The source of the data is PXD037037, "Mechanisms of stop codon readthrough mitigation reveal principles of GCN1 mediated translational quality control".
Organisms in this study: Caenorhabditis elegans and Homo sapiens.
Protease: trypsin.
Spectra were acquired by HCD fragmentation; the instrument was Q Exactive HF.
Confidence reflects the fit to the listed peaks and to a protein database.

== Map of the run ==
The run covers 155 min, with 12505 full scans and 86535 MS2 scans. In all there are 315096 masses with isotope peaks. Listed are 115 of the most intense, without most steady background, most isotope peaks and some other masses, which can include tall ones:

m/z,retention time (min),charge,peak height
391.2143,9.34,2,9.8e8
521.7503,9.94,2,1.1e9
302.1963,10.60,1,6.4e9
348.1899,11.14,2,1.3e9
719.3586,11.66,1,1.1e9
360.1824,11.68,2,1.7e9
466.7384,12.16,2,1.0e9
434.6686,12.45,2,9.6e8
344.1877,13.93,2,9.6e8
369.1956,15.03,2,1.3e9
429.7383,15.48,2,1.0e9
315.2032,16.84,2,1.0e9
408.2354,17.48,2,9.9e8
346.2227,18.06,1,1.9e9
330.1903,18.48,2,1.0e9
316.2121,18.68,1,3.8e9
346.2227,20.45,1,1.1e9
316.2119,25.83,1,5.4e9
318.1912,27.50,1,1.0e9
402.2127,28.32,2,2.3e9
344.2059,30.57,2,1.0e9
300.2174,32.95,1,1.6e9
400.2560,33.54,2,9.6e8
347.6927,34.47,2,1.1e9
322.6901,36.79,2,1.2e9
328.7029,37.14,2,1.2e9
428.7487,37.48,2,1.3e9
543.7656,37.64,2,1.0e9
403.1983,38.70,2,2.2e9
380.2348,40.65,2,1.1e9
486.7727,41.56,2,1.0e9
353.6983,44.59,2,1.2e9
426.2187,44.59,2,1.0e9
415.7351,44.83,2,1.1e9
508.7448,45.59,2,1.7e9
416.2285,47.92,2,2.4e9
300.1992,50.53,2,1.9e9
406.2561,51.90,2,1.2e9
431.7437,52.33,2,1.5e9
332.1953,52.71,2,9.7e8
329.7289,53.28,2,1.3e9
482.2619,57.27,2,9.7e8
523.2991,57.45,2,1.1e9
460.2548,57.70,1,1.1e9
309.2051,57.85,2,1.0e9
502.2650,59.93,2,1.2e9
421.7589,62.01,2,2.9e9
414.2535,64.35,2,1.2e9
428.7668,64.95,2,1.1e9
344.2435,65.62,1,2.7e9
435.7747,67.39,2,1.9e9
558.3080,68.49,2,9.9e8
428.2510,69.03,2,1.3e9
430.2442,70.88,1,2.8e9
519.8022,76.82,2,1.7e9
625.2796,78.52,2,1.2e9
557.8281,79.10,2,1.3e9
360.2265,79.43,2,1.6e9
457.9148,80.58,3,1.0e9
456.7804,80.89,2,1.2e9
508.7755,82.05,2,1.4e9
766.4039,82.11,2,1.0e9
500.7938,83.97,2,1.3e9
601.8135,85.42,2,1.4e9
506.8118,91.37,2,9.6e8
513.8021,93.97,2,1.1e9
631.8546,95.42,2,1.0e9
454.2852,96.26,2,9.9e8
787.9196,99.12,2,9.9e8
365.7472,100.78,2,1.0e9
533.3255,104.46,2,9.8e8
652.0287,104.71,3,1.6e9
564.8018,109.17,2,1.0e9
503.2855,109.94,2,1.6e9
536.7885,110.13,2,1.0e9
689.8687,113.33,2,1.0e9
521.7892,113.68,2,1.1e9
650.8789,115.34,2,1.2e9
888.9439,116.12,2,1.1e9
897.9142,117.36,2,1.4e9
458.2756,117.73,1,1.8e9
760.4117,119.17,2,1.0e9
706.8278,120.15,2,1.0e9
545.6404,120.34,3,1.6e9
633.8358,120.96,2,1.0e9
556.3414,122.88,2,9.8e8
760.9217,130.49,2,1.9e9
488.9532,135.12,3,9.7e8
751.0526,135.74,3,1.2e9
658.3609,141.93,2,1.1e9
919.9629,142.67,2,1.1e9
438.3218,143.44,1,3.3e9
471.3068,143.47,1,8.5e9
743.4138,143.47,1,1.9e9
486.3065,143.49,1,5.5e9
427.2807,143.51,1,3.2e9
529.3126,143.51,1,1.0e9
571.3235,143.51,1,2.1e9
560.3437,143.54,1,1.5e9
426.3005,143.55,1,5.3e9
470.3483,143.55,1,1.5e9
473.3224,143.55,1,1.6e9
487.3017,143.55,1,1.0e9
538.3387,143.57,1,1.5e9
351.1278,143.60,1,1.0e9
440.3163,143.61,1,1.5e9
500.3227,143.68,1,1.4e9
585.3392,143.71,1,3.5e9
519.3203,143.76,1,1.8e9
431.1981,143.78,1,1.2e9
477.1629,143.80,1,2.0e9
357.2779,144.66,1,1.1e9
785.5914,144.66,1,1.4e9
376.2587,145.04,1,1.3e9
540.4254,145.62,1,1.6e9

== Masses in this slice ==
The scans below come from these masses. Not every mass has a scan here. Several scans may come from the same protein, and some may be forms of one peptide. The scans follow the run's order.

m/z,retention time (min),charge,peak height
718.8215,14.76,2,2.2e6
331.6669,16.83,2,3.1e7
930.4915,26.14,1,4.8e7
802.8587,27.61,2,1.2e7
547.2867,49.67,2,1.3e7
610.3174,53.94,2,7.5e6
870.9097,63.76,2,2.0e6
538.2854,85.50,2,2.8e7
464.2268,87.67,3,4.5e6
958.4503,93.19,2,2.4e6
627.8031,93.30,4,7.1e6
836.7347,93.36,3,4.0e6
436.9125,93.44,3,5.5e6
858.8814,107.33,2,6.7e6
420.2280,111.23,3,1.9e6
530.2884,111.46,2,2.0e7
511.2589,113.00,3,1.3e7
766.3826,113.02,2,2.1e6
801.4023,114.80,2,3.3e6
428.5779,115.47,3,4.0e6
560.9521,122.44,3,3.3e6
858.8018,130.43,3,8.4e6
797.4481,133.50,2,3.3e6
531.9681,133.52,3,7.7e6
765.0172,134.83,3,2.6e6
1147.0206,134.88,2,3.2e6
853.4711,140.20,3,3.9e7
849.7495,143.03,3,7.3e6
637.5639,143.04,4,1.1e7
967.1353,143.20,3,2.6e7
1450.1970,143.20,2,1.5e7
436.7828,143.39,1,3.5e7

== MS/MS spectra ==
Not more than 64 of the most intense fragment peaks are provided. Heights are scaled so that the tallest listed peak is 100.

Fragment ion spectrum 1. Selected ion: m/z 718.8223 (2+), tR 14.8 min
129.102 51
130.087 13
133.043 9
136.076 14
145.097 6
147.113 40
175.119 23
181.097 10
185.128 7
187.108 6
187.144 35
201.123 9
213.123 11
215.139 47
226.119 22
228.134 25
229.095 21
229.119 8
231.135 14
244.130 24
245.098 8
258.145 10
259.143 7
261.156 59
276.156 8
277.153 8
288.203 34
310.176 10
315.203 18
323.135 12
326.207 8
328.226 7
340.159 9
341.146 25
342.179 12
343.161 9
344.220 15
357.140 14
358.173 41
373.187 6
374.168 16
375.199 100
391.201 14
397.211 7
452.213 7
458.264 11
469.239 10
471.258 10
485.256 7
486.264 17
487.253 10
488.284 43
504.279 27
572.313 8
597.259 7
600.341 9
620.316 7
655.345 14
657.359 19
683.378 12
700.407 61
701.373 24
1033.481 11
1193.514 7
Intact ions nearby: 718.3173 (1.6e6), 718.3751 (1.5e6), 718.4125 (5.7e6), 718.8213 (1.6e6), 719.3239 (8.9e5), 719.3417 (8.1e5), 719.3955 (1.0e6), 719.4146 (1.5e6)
Fragment ions: y1 147.113; y3 315.203; y9 1033.481; y10 1193.514; y10++ 597.259; b3 244.130; y1-H2O 129.102; y1-NH3 130.087; y2-NH3 201.123; b3-H2O 226.119; imm(C(cam)) 133.043
Top hit: GSVC[Carbamidomethyl]SDSK[Carboxymethyl]QDPAK (prob. 35%)
Source protein: Elongation factor 1-alpha (eef-1A.1, P53013), if the peptide is right

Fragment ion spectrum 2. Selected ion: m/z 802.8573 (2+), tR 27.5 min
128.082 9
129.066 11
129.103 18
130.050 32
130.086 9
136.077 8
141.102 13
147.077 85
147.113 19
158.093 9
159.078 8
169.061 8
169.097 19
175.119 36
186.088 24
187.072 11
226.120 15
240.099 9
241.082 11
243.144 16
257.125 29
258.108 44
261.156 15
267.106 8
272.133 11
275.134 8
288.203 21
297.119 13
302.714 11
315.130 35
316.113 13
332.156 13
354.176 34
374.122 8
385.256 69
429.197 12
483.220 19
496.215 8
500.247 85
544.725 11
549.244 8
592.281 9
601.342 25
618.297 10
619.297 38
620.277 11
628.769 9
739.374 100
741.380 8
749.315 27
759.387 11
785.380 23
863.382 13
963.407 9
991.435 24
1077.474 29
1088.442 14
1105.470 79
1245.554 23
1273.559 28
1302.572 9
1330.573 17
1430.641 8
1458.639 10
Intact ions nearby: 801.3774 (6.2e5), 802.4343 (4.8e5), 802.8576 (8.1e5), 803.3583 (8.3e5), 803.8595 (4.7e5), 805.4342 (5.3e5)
Fragment ions: y1 147.077; y2 275.134; y3 332.156; y5 500.247; b2 272.133; b4 549.244; b5 620.277; b6 749.315; b8 991.435; b8++ 496.215; b9 1105.470; b11 1273.559; b12 1330.573; b13 1458.639; y1-H2O 129.066; y1-NH3 130.050; y2-H2O 257.125; y2-NH3 258.108; y3-NH3 315.130; y5-NH3 483.220; b9-NH3 1088.442; b9-NH3++ 544.725; b11-NH3++ 628.769; a5 592.281; a9 1077.474; a11 1245.554; a13 1430.641; int PA-CO 141.102; int NA-CO 158.093; int PA 169.097; int NA 186.088; int PAG 226.120; int PAGQ 354.176; imm(Y) 136.077
Top hit: DRYNAENQNPAGQQ (prob. 99%)
Source protein: Dosage compensation protein dpy-30 (dpy-30, Q10661)

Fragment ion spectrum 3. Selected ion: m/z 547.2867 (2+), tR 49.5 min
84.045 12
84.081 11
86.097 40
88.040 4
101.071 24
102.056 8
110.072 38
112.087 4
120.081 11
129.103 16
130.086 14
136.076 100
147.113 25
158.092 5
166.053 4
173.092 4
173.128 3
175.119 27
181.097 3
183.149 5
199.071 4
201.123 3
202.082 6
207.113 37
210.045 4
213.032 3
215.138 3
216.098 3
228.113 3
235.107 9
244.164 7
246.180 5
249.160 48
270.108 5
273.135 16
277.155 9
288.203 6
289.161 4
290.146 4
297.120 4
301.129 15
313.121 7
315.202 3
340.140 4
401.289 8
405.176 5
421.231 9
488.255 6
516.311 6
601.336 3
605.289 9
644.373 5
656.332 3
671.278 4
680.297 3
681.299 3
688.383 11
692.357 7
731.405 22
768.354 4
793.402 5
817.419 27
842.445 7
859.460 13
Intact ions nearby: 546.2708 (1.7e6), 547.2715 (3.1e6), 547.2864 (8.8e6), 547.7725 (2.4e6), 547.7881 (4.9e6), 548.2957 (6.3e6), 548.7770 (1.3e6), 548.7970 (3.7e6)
Fragment ions: y1 175.119; y2 289.161; y4 488.255; y5 601.336; y6 688.383; y7 817.419; b2 277.155; y1-NH3 158.092; a2 249.160; imm(E-H2O) 84.045; imm(L/I) 86.097; imm(Q) 101.071; imm(E) 102.056; imm(R-NH3) 112.087; imm(Y) 136.076
Top hit: YIESLAQNR (prob. 98%)
Source protein: Bromo domain-containing protein (pbrm-1, G5EEY5)

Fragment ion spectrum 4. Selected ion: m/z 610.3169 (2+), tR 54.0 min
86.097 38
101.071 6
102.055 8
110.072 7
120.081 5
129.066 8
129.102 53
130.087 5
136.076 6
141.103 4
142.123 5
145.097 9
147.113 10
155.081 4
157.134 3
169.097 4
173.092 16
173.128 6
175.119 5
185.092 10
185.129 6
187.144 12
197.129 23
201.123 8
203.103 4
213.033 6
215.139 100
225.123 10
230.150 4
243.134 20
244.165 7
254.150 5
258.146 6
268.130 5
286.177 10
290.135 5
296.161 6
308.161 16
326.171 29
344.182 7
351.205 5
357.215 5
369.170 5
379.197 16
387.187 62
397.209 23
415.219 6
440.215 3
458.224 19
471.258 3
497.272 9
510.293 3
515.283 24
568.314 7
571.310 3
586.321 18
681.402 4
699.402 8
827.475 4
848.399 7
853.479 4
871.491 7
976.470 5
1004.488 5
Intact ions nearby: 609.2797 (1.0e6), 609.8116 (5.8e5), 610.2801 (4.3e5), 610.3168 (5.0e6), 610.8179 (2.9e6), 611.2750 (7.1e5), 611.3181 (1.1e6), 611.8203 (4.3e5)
Fragment ions: -
Top hit: unidentified

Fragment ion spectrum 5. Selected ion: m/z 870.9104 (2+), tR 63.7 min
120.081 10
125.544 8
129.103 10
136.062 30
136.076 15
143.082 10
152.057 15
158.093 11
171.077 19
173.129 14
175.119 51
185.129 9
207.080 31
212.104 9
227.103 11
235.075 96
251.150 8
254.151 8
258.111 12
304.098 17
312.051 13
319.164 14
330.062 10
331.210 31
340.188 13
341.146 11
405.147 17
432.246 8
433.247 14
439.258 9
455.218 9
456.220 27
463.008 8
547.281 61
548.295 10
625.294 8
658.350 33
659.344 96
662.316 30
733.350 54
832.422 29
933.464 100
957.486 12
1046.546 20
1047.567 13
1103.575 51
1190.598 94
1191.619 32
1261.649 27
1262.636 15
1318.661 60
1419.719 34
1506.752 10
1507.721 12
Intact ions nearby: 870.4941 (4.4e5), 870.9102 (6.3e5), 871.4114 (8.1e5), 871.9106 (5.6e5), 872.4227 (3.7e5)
Fragment ions: y1 175.119; y3 331.210; y5 547.281; y6 662.316; y7 733.350; y8 832.422; y9 933.464; y10 1046.546; y11 1103.575; y12 1190.598; y13 1261.649; y14 1318.661; y15 1419.719; y16 1506.752; b2 235.075; y1-NH3 158.093; b2-CH4SO 171.077; b3-CH4SO 258.111; b3-H2O 304.098; b4-H2O 405.147; a2 207.080
Top hit: M[Oxidation]SSTGASGITVADSEGVR (prob. 99%)
Source protein: Late endosomal/lysosomal adaptor and MAPK and MTOR activator 5 (lmtr-5, O17268)

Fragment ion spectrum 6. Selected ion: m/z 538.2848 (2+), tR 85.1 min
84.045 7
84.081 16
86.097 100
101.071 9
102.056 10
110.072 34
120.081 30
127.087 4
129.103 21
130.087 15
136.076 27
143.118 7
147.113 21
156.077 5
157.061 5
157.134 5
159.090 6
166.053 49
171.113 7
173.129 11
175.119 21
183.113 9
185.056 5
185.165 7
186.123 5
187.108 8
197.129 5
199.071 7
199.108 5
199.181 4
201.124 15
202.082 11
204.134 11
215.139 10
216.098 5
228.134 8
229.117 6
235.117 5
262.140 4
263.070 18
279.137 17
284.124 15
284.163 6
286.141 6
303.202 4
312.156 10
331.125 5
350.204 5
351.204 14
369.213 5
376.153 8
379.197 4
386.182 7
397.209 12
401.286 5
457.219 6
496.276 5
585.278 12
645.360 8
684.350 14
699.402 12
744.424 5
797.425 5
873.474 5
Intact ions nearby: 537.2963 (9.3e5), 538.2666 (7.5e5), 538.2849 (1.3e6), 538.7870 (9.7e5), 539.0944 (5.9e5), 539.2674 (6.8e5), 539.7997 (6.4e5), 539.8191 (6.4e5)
Fragment ions: y1 166.053; y2 279.137; b3 386.182; b4 457.219; b5 585.278; b6 684.350; b7 797.425; y1-CH4SO 102.056; y2-CH4SO 215.139; imm(Q-NH3) 84.045; imm(L/I) 86.097; imm(Q) 101.071; imm(H) 110.072; imm(F) 120.081
Top hit: TFHAQVIIM[Oxidation] (prob. 99%)
Source protein: Elongation factor 1-alpha (eef-1A.1, P53013)

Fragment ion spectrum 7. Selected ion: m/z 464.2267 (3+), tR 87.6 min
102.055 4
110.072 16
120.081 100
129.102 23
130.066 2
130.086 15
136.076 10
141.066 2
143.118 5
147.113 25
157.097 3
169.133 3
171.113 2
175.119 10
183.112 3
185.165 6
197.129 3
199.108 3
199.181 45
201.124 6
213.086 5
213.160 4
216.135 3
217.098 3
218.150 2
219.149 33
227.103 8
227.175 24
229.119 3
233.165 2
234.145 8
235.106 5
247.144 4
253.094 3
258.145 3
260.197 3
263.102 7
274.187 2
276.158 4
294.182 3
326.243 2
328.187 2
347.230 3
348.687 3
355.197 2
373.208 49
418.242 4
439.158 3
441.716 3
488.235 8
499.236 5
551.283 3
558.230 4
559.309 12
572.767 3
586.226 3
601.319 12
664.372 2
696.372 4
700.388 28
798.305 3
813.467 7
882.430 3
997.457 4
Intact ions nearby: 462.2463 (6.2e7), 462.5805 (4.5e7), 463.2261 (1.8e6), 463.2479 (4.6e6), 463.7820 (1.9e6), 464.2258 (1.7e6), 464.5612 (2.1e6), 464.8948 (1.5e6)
Fragment ions: y1 147.113; y2 234.145; y3 347.230; y5 559.309; y6 696.372; y6++ 348.687; y8 882.430; y8++ 441.716; y9 997.457; y9++ 499.236; y10++ 572.767; b2 247.144; y1-H2O 129.102; y1-NH3 130.086; y2-H2O 216.135; a2 219.149; int IS-H2O 183.112; int IS 201.124; int PD 213.086; int DI 229.119; int FD-CO 235.106; int DH 253.094; int FD 263.102; int DADH 439.158; imm(H) 110.072; imm(F) 120.081
Top hit: FVFDADHPDISK (prob. 99%)
Source protein: Probable histone chaperone asf-1 (unc-85, Q19326)

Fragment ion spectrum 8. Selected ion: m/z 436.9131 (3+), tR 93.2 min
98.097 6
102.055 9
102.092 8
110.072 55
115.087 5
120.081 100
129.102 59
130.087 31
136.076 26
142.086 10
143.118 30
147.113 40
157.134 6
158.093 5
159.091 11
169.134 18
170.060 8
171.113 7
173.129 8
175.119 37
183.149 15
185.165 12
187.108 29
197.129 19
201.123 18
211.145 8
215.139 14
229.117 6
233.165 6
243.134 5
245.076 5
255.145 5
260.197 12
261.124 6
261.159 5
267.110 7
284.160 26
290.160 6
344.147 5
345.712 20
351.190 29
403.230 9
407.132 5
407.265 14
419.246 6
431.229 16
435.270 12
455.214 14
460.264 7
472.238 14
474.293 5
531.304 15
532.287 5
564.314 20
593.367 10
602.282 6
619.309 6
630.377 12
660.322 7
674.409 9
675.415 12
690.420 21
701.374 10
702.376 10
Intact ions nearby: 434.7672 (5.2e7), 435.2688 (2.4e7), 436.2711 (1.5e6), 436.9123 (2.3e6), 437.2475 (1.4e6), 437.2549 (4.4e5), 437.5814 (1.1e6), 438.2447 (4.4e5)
Fragment ions: y1 147.113; y2 260.197; y3 407.265; y4 593.367; y5 690.420; y5++ 345.712; y6++ 419.246; b4 472.238; b5 619.309; y1-H2O 129.102; y1-NH3 130.087; b2-NH3 211.145; b4-NH3 455.214; b5-NH3 602.282; prec-NH3+++ 431.229; int VED 344.147; imm(E) 102.055; imm(F) 120.081
Top hit: KVEDFPK[Carboxymethyl]FLK (prob. 75%)
Source protein: Elongation factor 1-alpha (eef-1A.1, P53013), if the peptide is right

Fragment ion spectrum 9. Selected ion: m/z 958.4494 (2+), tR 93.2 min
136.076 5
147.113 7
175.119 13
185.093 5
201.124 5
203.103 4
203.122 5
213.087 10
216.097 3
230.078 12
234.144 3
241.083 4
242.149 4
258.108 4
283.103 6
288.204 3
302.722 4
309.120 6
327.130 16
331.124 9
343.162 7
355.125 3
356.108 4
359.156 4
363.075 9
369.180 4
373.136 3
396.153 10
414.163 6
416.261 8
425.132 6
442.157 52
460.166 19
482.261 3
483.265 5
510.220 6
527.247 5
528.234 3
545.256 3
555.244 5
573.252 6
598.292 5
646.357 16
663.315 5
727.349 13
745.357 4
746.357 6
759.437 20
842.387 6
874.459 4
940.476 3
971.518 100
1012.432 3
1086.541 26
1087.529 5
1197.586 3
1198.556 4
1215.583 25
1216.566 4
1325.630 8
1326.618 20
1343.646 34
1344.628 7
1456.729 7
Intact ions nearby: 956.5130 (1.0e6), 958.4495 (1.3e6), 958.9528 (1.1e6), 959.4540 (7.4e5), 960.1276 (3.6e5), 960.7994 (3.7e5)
Fragment ions: y1 175.119; y2 288.204; y3 416.261; y5 646.357; y6 759.437; y7 874.459; y8 971.518; y9 1086.541; y10 1215.583; y11 1343.646; y12 1456.729; b4 460.166; b5 573.252; y10-H2O 1197.586; y10-NH3 1198.556; y11-H2O 1325.630; y11-NH3 1326.618; y11-H2O++ 663.315; b2-H2O 213.087; b3-H2O 327.130; b4-H2O 442.157; b5-H2O 555.244; a2 203.103; a5 545.256; int TN 216.097; int ND 230.078; int IQ 242.149; int QE 258.108; int TND 331.124; int NDI 343.162; int QED-H2O 355.125; int TEQ 359.156; int QED 373.136
Top hit: ETNDIQEDPDITEQLR (prob. 99%)
Source protein: BZIP domain-containing protein (gei-4, H2L0F6)

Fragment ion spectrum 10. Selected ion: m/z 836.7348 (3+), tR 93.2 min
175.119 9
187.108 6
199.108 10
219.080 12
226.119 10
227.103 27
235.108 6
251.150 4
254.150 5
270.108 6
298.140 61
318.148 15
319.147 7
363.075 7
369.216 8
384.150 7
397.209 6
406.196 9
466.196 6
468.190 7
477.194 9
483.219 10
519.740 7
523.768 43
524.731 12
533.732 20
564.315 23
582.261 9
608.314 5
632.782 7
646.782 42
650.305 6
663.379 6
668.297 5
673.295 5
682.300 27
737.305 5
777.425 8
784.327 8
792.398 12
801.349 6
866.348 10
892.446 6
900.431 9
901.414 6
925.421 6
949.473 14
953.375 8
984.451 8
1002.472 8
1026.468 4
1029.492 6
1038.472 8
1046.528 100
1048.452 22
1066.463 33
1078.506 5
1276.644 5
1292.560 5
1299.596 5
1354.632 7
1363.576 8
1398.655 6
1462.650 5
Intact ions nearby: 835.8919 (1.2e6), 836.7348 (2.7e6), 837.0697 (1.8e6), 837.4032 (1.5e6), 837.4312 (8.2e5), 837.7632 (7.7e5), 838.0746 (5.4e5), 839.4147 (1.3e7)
Fragment ions: y4++ 254.150; y5 564.315; y6 663.379; y7 777.425; y8 892.446; y9 949.473; y10 1046.528; y10++ 523.768; b2 187.108; b6 737.305; b7 866.348; b8 953.375; b8++ 477.194; b9 1066.463; b9++ 533.732; b10++ 582.261; b11 1292.560; b11++ 646.782; b12++ 682.300; b13 1462.650; y10-NH3 1029.492; b3-H2O 298.140; b8-H2O++ 468.190; b9-H2O 1048.452; b9-H2O++ 524.731; b12-CH4SO 1299.596; b12-H2O++ 673.295; a9 1038.472; int PE-CO 199.108; int PE 227.103; int PGD 270.108; int PGDN 384.150; int PEAV 397.209; int PGDNV 483.219
Top hit: SVEM[Oxidation]HHESLPEAVPGDNVGFNVK (prob. 99%)
Source protein: Elongation factor 1-alpha (eef-1A.1, P53013)

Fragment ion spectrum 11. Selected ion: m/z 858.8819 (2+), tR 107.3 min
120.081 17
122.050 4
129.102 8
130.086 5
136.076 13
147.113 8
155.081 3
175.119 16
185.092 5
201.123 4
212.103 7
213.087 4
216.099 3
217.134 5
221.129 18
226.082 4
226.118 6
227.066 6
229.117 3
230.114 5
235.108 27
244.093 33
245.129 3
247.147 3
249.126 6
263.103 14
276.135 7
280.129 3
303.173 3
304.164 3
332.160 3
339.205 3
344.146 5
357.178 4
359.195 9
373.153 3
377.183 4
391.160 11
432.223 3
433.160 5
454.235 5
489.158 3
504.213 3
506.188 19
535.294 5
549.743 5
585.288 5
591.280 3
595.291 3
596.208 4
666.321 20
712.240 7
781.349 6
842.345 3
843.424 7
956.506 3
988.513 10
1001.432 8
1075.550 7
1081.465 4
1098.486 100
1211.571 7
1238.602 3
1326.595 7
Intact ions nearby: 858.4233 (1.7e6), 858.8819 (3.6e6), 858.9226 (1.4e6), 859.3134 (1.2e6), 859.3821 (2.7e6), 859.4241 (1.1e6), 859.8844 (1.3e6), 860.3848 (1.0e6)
Fragment ions: y1 175.119; y2 304.164; y3 432.223; y5 666.321; y6 781.349; y8 1001.432; y9 1098.486; y9++ 549.743; y10 1211.571; y11 1326.595; b2 263.103; b3 391.160; b4 506.188; y9-NH3 1081.465; b3-H2O 373.153; b4-NH3 489.158; a2 235.108; int PG 155.081; int DL-CO 201.123; int QD-CO 216.099; int DL 229.117; int QD 244.093; int FQ 276.135; int QDL 357.178; int PGYDA 504.213; imm(F) 120.081; imm(Y) 136.076
Top hit: DFQDLPGYDAYQER (prob. 99%)
Source protein: Disease resistance R13L4/SHOC-2-like LRR domain-containing protein (CELE_ZK546.2, Q23526)

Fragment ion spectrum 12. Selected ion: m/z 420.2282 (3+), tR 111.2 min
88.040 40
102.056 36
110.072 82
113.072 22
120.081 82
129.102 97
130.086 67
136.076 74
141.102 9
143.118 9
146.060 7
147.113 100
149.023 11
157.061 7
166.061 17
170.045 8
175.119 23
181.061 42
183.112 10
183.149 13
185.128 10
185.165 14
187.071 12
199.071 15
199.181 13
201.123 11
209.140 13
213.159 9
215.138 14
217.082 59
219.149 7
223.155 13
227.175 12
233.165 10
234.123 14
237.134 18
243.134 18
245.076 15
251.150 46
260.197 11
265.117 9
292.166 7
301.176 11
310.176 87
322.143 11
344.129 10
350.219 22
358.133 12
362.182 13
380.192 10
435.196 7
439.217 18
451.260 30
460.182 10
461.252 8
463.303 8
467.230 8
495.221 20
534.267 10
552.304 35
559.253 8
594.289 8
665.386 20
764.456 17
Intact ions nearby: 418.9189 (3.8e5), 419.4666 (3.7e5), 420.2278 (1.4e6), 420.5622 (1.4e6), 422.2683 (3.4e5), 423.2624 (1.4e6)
Fragment ions: y1 147.113; y2 310.176; y3 439.217; y4 552.304; y5 665.386; y6 764.456; y7++ 451.260; y7+++ 301.176; b2 245.076; b4 495.221; b5 594.289; y1-H2O 129.102; y1-NH3 130.086; y2-H2O 292.166; a1 88.040; a2 217.082; int VI-CO 185.165; int IL-CO 199.181; int HV-CO 209.140; int VI 213.159; int EL-CO 215.138; int LH-CO 223.155; int IL 227.175; int HV 237.134; int EL 243.134; int LH 251.150; int LHV 350.219; int ELH-H2O 362.182; int ELH 380.192; int LHVI 463.303; imm(E) 102.056; imm(H) 110.072; imm(Y) 136.076
Top hit: DELHVILEYK (prob. 99%)
Source protein: Probable ADP-dependent glucokinase (C50D2.7, Q86S40)

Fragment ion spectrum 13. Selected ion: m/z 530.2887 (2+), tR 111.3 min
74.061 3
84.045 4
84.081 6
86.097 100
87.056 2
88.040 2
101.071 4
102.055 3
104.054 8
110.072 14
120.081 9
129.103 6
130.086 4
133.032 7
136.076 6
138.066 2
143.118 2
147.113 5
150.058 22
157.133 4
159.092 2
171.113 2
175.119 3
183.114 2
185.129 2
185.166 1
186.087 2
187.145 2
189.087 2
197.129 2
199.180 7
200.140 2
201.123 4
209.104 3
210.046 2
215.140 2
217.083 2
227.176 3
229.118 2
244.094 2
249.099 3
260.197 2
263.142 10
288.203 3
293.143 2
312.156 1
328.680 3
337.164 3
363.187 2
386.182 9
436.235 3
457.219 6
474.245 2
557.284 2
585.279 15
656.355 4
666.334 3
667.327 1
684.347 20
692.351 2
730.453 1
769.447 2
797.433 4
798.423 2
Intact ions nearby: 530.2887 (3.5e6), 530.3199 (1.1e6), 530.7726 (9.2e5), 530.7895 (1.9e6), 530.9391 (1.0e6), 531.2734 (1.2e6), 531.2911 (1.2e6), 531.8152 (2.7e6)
Against scan 6, this peptide measures about 15.99 Da lighter. Shared peaks include that scan's b3, b4, b5, b6 and b7. Moved by the same mass: that scan's y1 to 150.058, y2 to 263.142.
Fragment ions: y1 150.058; y2 263.142; b3 386.182; b4 457.219; b5 585.279; b5++ 293.143; b6 684.347; b7 797.433; b6-H2O 666.334; b6-NH3 667.327; a1 74.061; a5 557.284; a6 656.355; int II-CO 199.180; int HA 209.104; int II 227.176; int HAQ 337.164; imm(Q-NH3) 84.045; imm(L/I) 86.097; imm(Q) 101.071; imm(M) 104.054; imm(H) 110.072; imm(F) 120.081
Top hit: TFHAQVIIM (prob. 99%)
Source protein: Elongation factor 1-alpha (eef-1A.1, P53013)

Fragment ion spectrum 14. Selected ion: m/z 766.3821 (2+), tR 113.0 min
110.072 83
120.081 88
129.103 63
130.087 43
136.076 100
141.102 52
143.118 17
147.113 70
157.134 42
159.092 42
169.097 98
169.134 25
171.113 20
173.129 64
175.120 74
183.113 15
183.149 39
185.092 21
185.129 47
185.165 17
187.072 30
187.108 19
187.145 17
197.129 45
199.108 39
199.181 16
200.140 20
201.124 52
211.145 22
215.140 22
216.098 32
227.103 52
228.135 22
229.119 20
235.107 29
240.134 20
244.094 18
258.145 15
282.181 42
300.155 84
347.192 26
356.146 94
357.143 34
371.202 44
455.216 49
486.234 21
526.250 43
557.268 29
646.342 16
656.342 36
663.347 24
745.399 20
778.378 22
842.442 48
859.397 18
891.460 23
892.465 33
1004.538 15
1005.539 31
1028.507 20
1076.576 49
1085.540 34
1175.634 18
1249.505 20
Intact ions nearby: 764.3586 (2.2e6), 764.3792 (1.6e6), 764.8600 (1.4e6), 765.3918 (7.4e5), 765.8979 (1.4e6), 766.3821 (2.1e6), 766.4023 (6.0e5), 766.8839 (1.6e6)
Fragment ions: y1 147.113; y3 371.202; y4 486.234; y5 557.268; y6 656.342; y8 842.442; y9 1028.507; y10 1085.540; b2 185.129; b3 300.155; y1-H2O 129.103; y1-NH3 130.087; a2 157.134; imm(H) 110.072; imm(F) 120.081; imm(W) 159.092
Top hit: LADFGWSVVADHSK (prob. 99%)
Source protein: Aurora kinase (air-1, G5EDL3)

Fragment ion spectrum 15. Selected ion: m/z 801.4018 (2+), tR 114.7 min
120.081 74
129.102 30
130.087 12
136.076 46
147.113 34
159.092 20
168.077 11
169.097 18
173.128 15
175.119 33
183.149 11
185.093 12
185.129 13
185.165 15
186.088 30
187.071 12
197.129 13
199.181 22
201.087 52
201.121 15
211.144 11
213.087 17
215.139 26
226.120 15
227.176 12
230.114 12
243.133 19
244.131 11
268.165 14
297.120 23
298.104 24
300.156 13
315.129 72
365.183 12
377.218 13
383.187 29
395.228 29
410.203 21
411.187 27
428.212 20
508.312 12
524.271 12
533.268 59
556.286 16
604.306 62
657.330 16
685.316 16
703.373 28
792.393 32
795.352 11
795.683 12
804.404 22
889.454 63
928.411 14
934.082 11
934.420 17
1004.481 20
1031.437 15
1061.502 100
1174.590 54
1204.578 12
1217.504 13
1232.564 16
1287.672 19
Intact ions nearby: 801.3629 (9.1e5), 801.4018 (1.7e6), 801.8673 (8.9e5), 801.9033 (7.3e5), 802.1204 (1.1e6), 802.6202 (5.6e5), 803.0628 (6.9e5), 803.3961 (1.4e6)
Fragment ions: y1 175.119; y5 533.268; y6 604.306; y7 703.373; y8 889.454; y9 1004.481; y10 1061.502; y11 1174.590; y12 1287.672; b2 186.088; b3 315.129; b4 428.212; b2-H2O 168.077; b3-H2O 297.120; b3-NH3 298.104; b4-H2O 410.203; b4-NH3 411.187; b5-NH3 524.271; prec-H2O++ 792.393; int AP 169.097; int PS 185.093; int GE 187.071; int IL-CO 199.181; int EI-CO 215.139; int IL 227.176; int EI 243.133; int VAP 268.165; int GEI 300.156; imm(W) 159.092
Top hit: QGEILGDWVAPSSSR (prob. 99%)
Source protein: Probable ADP-dependent glucokinase (C50D2.7, Q86S40)

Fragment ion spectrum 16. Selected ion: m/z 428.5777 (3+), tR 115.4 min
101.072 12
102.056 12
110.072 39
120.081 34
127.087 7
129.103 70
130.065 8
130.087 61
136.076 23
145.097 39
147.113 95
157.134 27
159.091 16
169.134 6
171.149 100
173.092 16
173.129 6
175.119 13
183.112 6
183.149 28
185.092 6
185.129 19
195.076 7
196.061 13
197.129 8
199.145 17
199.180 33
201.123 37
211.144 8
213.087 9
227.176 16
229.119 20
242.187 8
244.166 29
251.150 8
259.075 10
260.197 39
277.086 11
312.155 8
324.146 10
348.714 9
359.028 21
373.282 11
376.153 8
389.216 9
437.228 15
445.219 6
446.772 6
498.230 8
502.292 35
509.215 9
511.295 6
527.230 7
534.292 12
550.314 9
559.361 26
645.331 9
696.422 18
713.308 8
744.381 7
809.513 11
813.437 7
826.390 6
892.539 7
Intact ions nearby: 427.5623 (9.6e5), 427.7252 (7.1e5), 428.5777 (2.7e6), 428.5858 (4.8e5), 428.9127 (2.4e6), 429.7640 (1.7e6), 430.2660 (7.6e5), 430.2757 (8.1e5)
Fragment ions: y1 147.113; y2 260.197; y3 373.282; y4 559.361; y5 696.422; y5++ 348.714; y6 809.513; b2 199.145; y1-H2O 129.103; y1-NH3 130.087; y2-H2O 242.187; y7-CH4SO 892.539; y8-H2O++ 534.292; a2 171.149; int VEM[Oxidation] 376.153; int LHW 437.228; int EM[Oxidation]LH 527.230; int LHWL 550.314; imm(E) 102.056; imm(H) 110.072; imm(W) 159.091
Top hit: VVEM[Oxidation]LHWLLK (prob. 99%)
Source protein: Probable ADP-dependent glucokinase (C50D2.7, Q86S40)

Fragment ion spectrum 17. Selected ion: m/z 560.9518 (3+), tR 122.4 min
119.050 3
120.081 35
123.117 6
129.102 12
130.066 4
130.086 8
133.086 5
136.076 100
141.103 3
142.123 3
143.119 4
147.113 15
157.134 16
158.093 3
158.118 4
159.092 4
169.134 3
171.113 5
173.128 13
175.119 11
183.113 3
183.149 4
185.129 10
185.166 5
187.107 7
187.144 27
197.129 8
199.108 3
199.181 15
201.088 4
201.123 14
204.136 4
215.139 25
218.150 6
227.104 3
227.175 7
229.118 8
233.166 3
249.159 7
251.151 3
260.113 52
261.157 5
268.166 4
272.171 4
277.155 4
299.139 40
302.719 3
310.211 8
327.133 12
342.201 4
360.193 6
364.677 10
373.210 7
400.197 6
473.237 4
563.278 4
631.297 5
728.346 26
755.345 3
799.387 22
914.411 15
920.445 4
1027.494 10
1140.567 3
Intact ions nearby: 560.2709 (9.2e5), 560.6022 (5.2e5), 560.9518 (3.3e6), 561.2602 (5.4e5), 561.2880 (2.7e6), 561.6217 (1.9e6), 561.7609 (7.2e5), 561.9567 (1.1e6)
Fragment ions: y5 631.297; y6 728.346; y6++ 364.677; y7 799.387; y7++ 400.197; y8 914.411; y9 1027.494; b2 327.133; a2 299.139; int IT-CO 187.144; int IT-H2O 197.129; int II-CO 199.181; int ID-CO 201.123; int IT 215.139; int II 227.175; int ID 229.118; int YI-CO 249.159; int YI 277.155; int IID 342.201; imm(F) 120.081; imm(Y) 136.076
Top hit: YYITIIDAPGHRDF (prob. 99%)
Source protein: Elongation factor 1-alpha (eef-1A.1, P53013) (or a close relative)

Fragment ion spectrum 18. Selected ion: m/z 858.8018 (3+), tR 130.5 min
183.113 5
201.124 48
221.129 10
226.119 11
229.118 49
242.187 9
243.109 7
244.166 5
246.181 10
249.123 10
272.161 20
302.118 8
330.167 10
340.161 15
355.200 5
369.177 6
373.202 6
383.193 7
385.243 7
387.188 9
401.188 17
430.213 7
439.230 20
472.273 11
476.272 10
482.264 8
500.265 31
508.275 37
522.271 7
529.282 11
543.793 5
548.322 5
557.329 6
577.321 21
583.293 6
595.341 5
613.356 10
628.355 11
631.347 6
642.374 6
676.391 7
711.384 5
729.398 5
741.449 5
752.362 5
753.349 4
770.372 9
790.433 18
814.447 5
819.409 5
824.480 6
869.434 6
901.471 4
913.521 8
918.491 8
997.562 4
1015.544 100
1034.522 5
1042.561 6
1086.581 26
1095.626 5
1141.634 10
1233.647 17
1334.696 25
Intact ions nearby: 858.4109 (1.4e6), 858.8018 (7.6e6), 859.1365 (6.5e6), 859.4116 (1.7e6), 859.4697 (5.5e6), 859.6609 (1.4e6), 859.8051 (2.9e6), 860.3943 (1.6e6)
Fragment ions: y2 246.181; y4 476.272; y5 577.321; y6 676.391; y7 790.433; y8 918.491; y9 1015.544; y9++ 508.275; y10 1086.581; y10++ 543.793; y11 1233.647; y12 1334.696; b2 229.118; b3 330.167; b4 387.188; b6 613.356; b7 741.449; b10 1042.561; b11 1141.634; y8-NH3 901.471; b4-H2O 369.177; b5-H2O 482.264; b6-H2O 595.341; a2 201.124; int TF-CO 221.129; int PQ 226.119; int IK 242.187; int QN 243.109; int TF 249.123; int TGI 272.161; int PGM[Oxidation] 302.118; int PQN 340.161; int TGII 385.243; int PGM[Oxidation]V 401.188; int KPGM[Oxidation] 430.213; int PQNV 439.230
Top hit: VETGIIKPGM[Oxidation]VVTFAPQNVTTEVK (prob. 99%)
Source protein: Elongation factor 1-alpha (eef-1A.1, P53013)

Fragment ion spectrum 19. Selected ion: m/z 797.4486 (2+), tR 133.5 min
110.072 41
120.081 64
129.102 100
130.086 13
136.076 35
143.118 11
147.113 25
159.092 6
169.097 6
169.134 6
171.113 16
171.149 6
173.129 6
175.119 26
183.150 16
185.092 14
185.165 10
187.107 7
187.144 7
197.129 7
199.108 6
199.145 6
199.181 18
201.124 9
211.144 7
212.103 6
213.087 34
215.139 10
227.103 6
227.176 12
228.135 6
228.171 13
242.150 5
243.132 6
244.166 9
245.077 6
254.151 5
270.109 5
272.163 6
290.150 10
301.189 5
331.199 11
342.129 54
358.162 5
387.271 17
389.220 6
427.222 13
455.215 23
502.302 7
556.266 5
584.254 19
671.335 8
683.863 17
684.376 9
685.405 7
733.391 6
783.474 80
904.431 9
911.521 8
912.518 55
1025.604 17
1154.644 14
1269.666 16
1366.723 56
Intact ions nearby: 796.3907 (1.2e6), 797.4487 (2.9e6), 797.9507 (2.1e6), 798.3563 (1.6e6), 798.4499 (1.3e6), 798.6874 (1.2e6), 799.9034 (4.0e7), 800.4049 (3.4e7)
Fragment ions: y1 175.119; y3 387.271; y4 502.302; y7 783.474; y8 912.518; y9 1025.604; y10 1154.644; y11 1269.666; y12 1366.723; y12++ 683.863; b2 228.171; b2-NH3 211.144; int PDE 342.129; int DEI 358.162; int PDEI 455.215; int PDEIE 584.254
Top hit: KVPDEIEPLADVLR (prob. 99%)
Source protein: Disease resistance R13L4/SHOC-2-like LRR domain-containing protein (CELE_ZK546.2, Q23526)

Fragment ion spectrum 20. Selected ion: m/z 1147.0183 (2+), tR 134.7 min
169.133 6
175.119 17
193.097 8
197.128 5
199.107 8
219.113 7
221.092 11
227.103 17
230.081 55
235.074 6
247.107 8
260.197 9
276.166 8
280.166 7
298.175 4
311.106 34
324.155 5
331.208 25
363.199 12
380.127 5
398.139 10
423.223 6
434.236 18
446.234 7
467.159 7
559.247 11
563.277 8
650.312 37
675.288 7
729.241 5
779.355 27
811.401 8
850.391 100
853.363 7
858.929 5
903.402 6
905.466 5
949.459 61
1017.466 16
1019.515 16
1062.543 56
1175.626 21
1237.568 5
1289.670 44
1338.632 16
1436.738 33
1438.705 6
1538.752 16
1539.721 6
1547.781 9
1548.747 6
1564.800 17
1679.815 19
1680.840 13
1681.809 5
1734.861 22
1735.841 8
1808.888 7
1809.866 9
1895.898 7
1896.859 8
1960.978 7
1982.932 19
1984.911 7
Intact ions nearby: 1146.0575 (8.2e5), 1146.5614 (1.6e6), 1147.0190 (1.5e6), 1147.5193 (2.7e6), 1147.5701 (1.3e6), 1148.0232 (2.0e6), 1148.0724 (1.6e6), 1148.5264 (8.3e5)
Fragment ions: y1 175.119; y2 276.166; y3 363.199; y4 434.236; y5 563.277; y6 650.312; y7 779.355; y8 850.391; y9 949.459; y10 1062.543; y11 1175.626; y12 1289.670; y13 1436.738; y14 1564.800; y15 1679.815; y17 1895.898; y18 1982.932; b2 311.106; b3 398.139; b6 729.241; y14-NH3 1547.781; b2-CH4SO 247.107; b3-H2O 380.127; b4-H2O 467.159; int M[Oxidation]S 235.074
Top hit: YM[Oxidation]SSEDQFNLLVAESEASTR (prob. 99%)
Source protein: Probable ADP-dependent glucokinase (C50D2.7, Q86S40)

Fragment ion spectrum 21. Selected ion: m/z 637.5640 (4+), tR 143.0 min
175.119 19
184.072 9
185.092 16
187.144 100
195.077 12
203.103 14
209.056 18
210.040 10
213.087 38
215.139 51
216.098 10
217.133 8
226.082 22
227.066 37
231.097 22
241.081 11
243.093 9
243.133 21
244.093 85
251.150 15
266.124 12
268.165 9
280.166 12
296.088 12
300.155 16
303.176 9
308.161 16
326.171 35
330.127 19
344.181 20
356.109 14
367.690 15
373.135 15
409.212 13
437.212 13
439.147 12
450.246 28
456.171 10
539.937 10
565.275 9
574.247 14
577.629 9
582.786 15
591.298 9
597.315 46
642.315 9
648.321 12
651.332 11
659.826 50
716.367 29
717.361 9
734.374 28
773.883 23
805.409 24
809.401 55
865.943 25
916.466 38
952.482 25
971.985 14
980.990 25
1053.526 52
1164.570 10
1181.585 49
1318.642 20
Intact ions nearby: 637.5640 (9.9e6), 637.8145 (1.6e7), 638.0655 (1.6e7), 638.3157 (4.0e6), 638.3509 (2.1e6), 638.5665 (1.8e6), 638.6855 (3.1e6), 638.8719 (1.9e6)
Fragment ions: y1 175.119; y2 303.176; y3 450.246; y4 597.315; y5 734.374; y5++ 367.690; y6 805.409; y7 952.482; y8 1053.526; y9 1181.585; y9++ 591.298; y10 1318.642; y10++ 659.826; y11++ 716.367; y12++ 773.883; y13++ 809.401; y13+++ 539.937; y14++ 865.943; y14+++ 577.629; y15++ 916.466; y16++ 980.990; b2 244.093; b3 373.135; y9-NH3++ 582.786; y16-H2O++ 971.985; b2-H2O 226.082; b2-NH3 227.066; b3-NH3 356.109; b4-H2O 456.171; a2 216.098; int TL-CO 187.144; int ET-CO 203.103; int ET-H2O 213.087; int TL 215.139; int ET 231.097; int LE 243.133; int LH 251.150; int HQ 266.124; int LAD 300.155; int ETL-H2O 326.171; int ETL 344.181; int ADLH 437.212
Top hit: DQETLETLADLHQTFAHFFQR (prob. 99%)
Source protein: Probable ADP-dependent glucokinase (C50D2.7, Q86S40)

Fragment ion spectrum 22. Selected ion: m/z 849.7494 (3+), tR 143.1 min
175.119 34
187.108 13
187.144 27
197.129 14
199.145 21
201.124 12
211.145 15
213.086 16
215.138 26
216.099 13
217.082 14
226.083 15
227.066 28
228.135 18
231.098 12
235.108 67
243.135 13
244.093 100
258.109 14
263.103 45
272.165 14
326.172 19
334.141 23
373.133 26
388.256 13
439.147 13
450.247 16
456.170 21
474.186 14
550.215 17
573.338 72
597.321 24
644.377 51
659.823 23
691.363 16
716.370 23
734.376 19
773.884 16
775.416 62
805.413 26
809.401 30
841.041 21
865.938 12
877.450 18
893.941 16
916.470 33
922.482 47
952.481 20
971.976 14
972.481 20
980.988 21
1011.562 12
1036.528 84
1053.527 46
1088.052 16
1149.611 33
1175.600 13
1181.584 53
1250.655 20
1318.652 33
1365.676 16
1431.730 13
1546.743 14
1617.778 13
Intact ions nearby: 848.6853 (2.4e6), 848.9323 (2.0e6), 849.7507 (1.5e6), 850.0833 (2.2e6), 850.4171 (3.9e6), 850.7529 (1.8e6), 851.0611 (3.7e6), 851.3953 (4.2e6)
Same neutral mass as scan 21, at another charge and at about the same time. The peaks in common include that scan's y10, y10++, y11++, y12++, y13++, y14++, y15++ and y16++.
Fragment ions: y1 175.119; y3 450.247; y4 597.321; y5 734.376; y6 805.413; y7 952.481; y8 1053.527; y9 1181.584; y10 1318.652; y10++ 659.823; y11 1431.730; y11++ 716.370; y12 1546.743; y12++ 773.884; y13 1617.778; y13++ 809.401; y14++ 865.938; y15++ 916.470; y16++ 980.988; y18++ 1088.052; b2 244.093; b3 373.133; b4 474.186; y16-H2O++ 971.976; y16-NH3++ 972.481; b2-H2O 226.083; b2-NH3 227.066; b4-H2O 456.170; a2 216.099; int TL-CO 187.144; int TL-H2O 197.129; int ET-H2O 213.086; int TL 215.138; int ET 231.098; int LE 243.135; int QE 258.109
Top hit: DQETLETLADLHQTFAHFFQR (prob. 99%)
Source protein: Probable ADP-dependent glucokinase (C50D2.7, Q86S40)

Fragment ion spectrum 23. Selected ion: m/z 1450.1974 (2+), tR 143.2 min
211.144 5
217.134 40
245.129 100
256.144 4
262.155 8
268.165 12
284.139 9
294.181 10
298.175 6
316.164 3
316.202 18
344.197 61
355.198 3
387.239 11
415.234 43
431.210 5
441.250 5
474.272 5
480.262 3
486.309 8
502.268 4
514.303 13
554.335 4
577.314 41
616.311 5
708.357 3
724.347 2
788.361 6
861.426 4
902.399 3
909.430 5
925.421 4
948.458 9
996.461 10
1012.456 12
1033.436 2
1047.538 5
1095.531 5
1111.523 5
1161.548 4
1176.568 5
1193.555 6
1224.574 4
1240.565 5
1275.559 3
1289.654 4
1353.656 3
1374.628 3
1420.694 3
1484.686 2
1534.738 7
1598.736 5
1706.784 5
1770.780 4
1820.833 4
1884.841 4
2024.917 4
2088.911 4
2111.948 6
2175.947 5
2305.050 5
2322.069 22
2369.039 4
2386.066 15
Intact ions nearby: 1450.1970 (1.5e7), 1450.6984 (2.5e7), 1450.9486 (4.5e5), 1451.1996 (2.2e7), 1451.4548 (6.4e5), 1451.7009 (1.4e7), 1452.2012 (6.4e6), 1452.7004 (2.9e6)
Fragment ions: y2 294.181; y3 480.262; y4 577.314; y5 724.347; y7 925.421; y8 1012.456; y9 1111.523; y10 1240.565; y11 1353.656; y12 1484.686; y13 1598.736; y15 1770.780; y16 1884.841; y18 2088.911; y19 2175.947; y21 2386.066; y21++ 1193.555; b3 268.165; b4 415.234; b5 514.303; y7-CH4SO 861.426; y8-CH4SO 948.458; y10-CH4SO 1176.568; y11-CH4SO 1289.654; y12-CH4SO 1420.694; y13-CH4SO 1534.738; y15-CH4SO 1706.784; y16-CH4SO 1820.833; y18-CH4SO 2024.917; y19-CH4SO 2111.948; y21-NH3 2369.039; y21-CH4SO++ 1161.548; b22-H2O 2305.050; a4 387.239; a5 486.309; int PIS 298.175; int VPF 344.197; int PISG 355.198; int PWF 431.210; int PFVP 441.250; int PISGF 502.268; int PFVPI 554.335; int PISGFN 616.311
Top hit: AVPFVPISGFNGDNMLEVSSNM[Oxidation]PWFK (prob. 95%)
Source protein: Elongation factor 1-alpha (eef-1A.1, P53013)

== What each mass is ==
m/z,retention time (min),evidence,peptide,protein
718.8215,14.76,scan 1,GSVC[Carbamidomethyl]SDSK[Carboxymethyl]QDPAK (only a guess),"eef-1A.1, if the peptide is right"
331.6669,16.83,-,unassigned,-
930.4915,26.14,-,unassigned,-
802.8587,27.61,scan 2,DRYNAENQNPAGQQ,dpy-30
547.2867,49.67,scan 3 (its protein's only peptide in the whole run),YIESLAQNR,pbrm-1 (rests on one peptide)
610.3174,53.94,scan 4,unassigned,-
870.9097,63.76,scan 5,M[Oxidation]SSTGASGITVADSEGVR,lmtr-5
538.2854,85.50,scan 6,TFHAQVIIM[Oxidation],eef-1A.1
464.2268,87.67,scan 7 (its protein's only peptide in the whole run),FVFDADHPDISK,unc-85 (rests on one peptide)
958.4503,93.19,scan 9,ETNDIQEDPDITEQLR,gei-4
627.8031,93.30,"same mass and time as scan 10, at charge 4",SVEM[Oxidation]HHESLPEAVPGDNVGFNVK,eef-1A.1
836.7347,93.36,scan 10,SVEM[Oxidation]HHESLPEAVPGDNVGFNVK,eef-1A.1
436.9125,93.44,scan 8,KVEDFPK[Carboxymethyl]FLK (uncertain),"eef-1A.1, if the peptide is right"
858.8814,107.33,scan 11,DFQDLPGYDAYQER,Disease resistance R13L4/SHOC-2-like LRR domain-containing protein (Q23526)
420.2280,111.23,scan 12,DELHVILEYK,C50D2.7
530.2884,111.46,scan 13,TFHAQVIIM,eef-1A.1
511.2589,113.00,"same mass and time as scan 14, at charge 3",LADFGWSVVADHSK,air-1
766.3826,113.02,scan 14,LADFGWSVVADHSK,air-1
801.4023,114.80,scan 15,QGEILGDWVAPSSSR,C50D2.7
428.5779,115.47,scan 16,VVEM[Oxidation]LHWLLK,C50D2.7
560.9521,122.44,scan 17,YYITIIDAPGHRDF,eef-1A.1 (or a close relative)
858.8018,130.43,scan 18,VETGIIKPGM[Oxidation]VVTFAPQNVTTEVK,eef-1A.1
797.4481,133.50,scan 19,KVPDEIEPLADVLR,Disease resistance R13L4/SHOC-2-like LRR domain-containing protein (Q23526)
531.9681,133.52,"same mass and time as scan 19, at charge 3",KVPDEIEPLADVLR,Disease resistance R13L4/SHOC-2-like LRR domain-containing protein (Q23526)
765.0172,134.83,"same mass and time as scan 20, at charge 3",YM[Oxidation]SSEDQFNLLVAESEASTR,C50D2.7
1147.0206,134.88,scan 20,YM[Oxidation]SSEDQFNLLVAESEASTR,C50D2.7
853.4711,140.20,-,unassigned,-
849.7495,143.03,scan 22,DQETLETLADLHQTFAHFFQR,C50D2.7
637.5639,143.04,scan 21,DQETLETLADLHQTFAHFFQR,C50D2.7
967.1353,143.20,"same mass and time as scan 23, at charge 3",AVPFVPISGFNGDNMLEVSSNM[Oxidation]PWFK,eef-1A.1
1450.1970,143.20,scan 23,AVPFVPISGFNGDNMLEVSSNM[Oxidation]PWFK,eef-1A.1
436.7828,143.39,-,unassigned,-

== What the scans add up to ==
- Scans 6, 10, 13, 17, 18 and 23: 5 peptides of Elongation factor 1-alpha (eef-1A.1, P53013). These scans cover residues 85-98, 187-212, 267-313 and 339-347 of its 463 residues. 1 of the peptides could also come from a close relative. Scans 1 and 8 may belong here too.
- Scans 11 and 19: 2 peptides of Disease resistance R13L4/SHOC-2-like LRR domain-containing protein (CELE_ZK546.2, Q23526). These scans cover residues 275-288 and 464-477 of its 485 residues.
- Scans 12, 15, 16, 20, 21 and 22: 5 peptides of Probable ADP-dependent glucokinase (C50D2.7, Q86S40). These scans cover residues 97-117, 124-143, 197-221 and 348-357 of its 502 residues.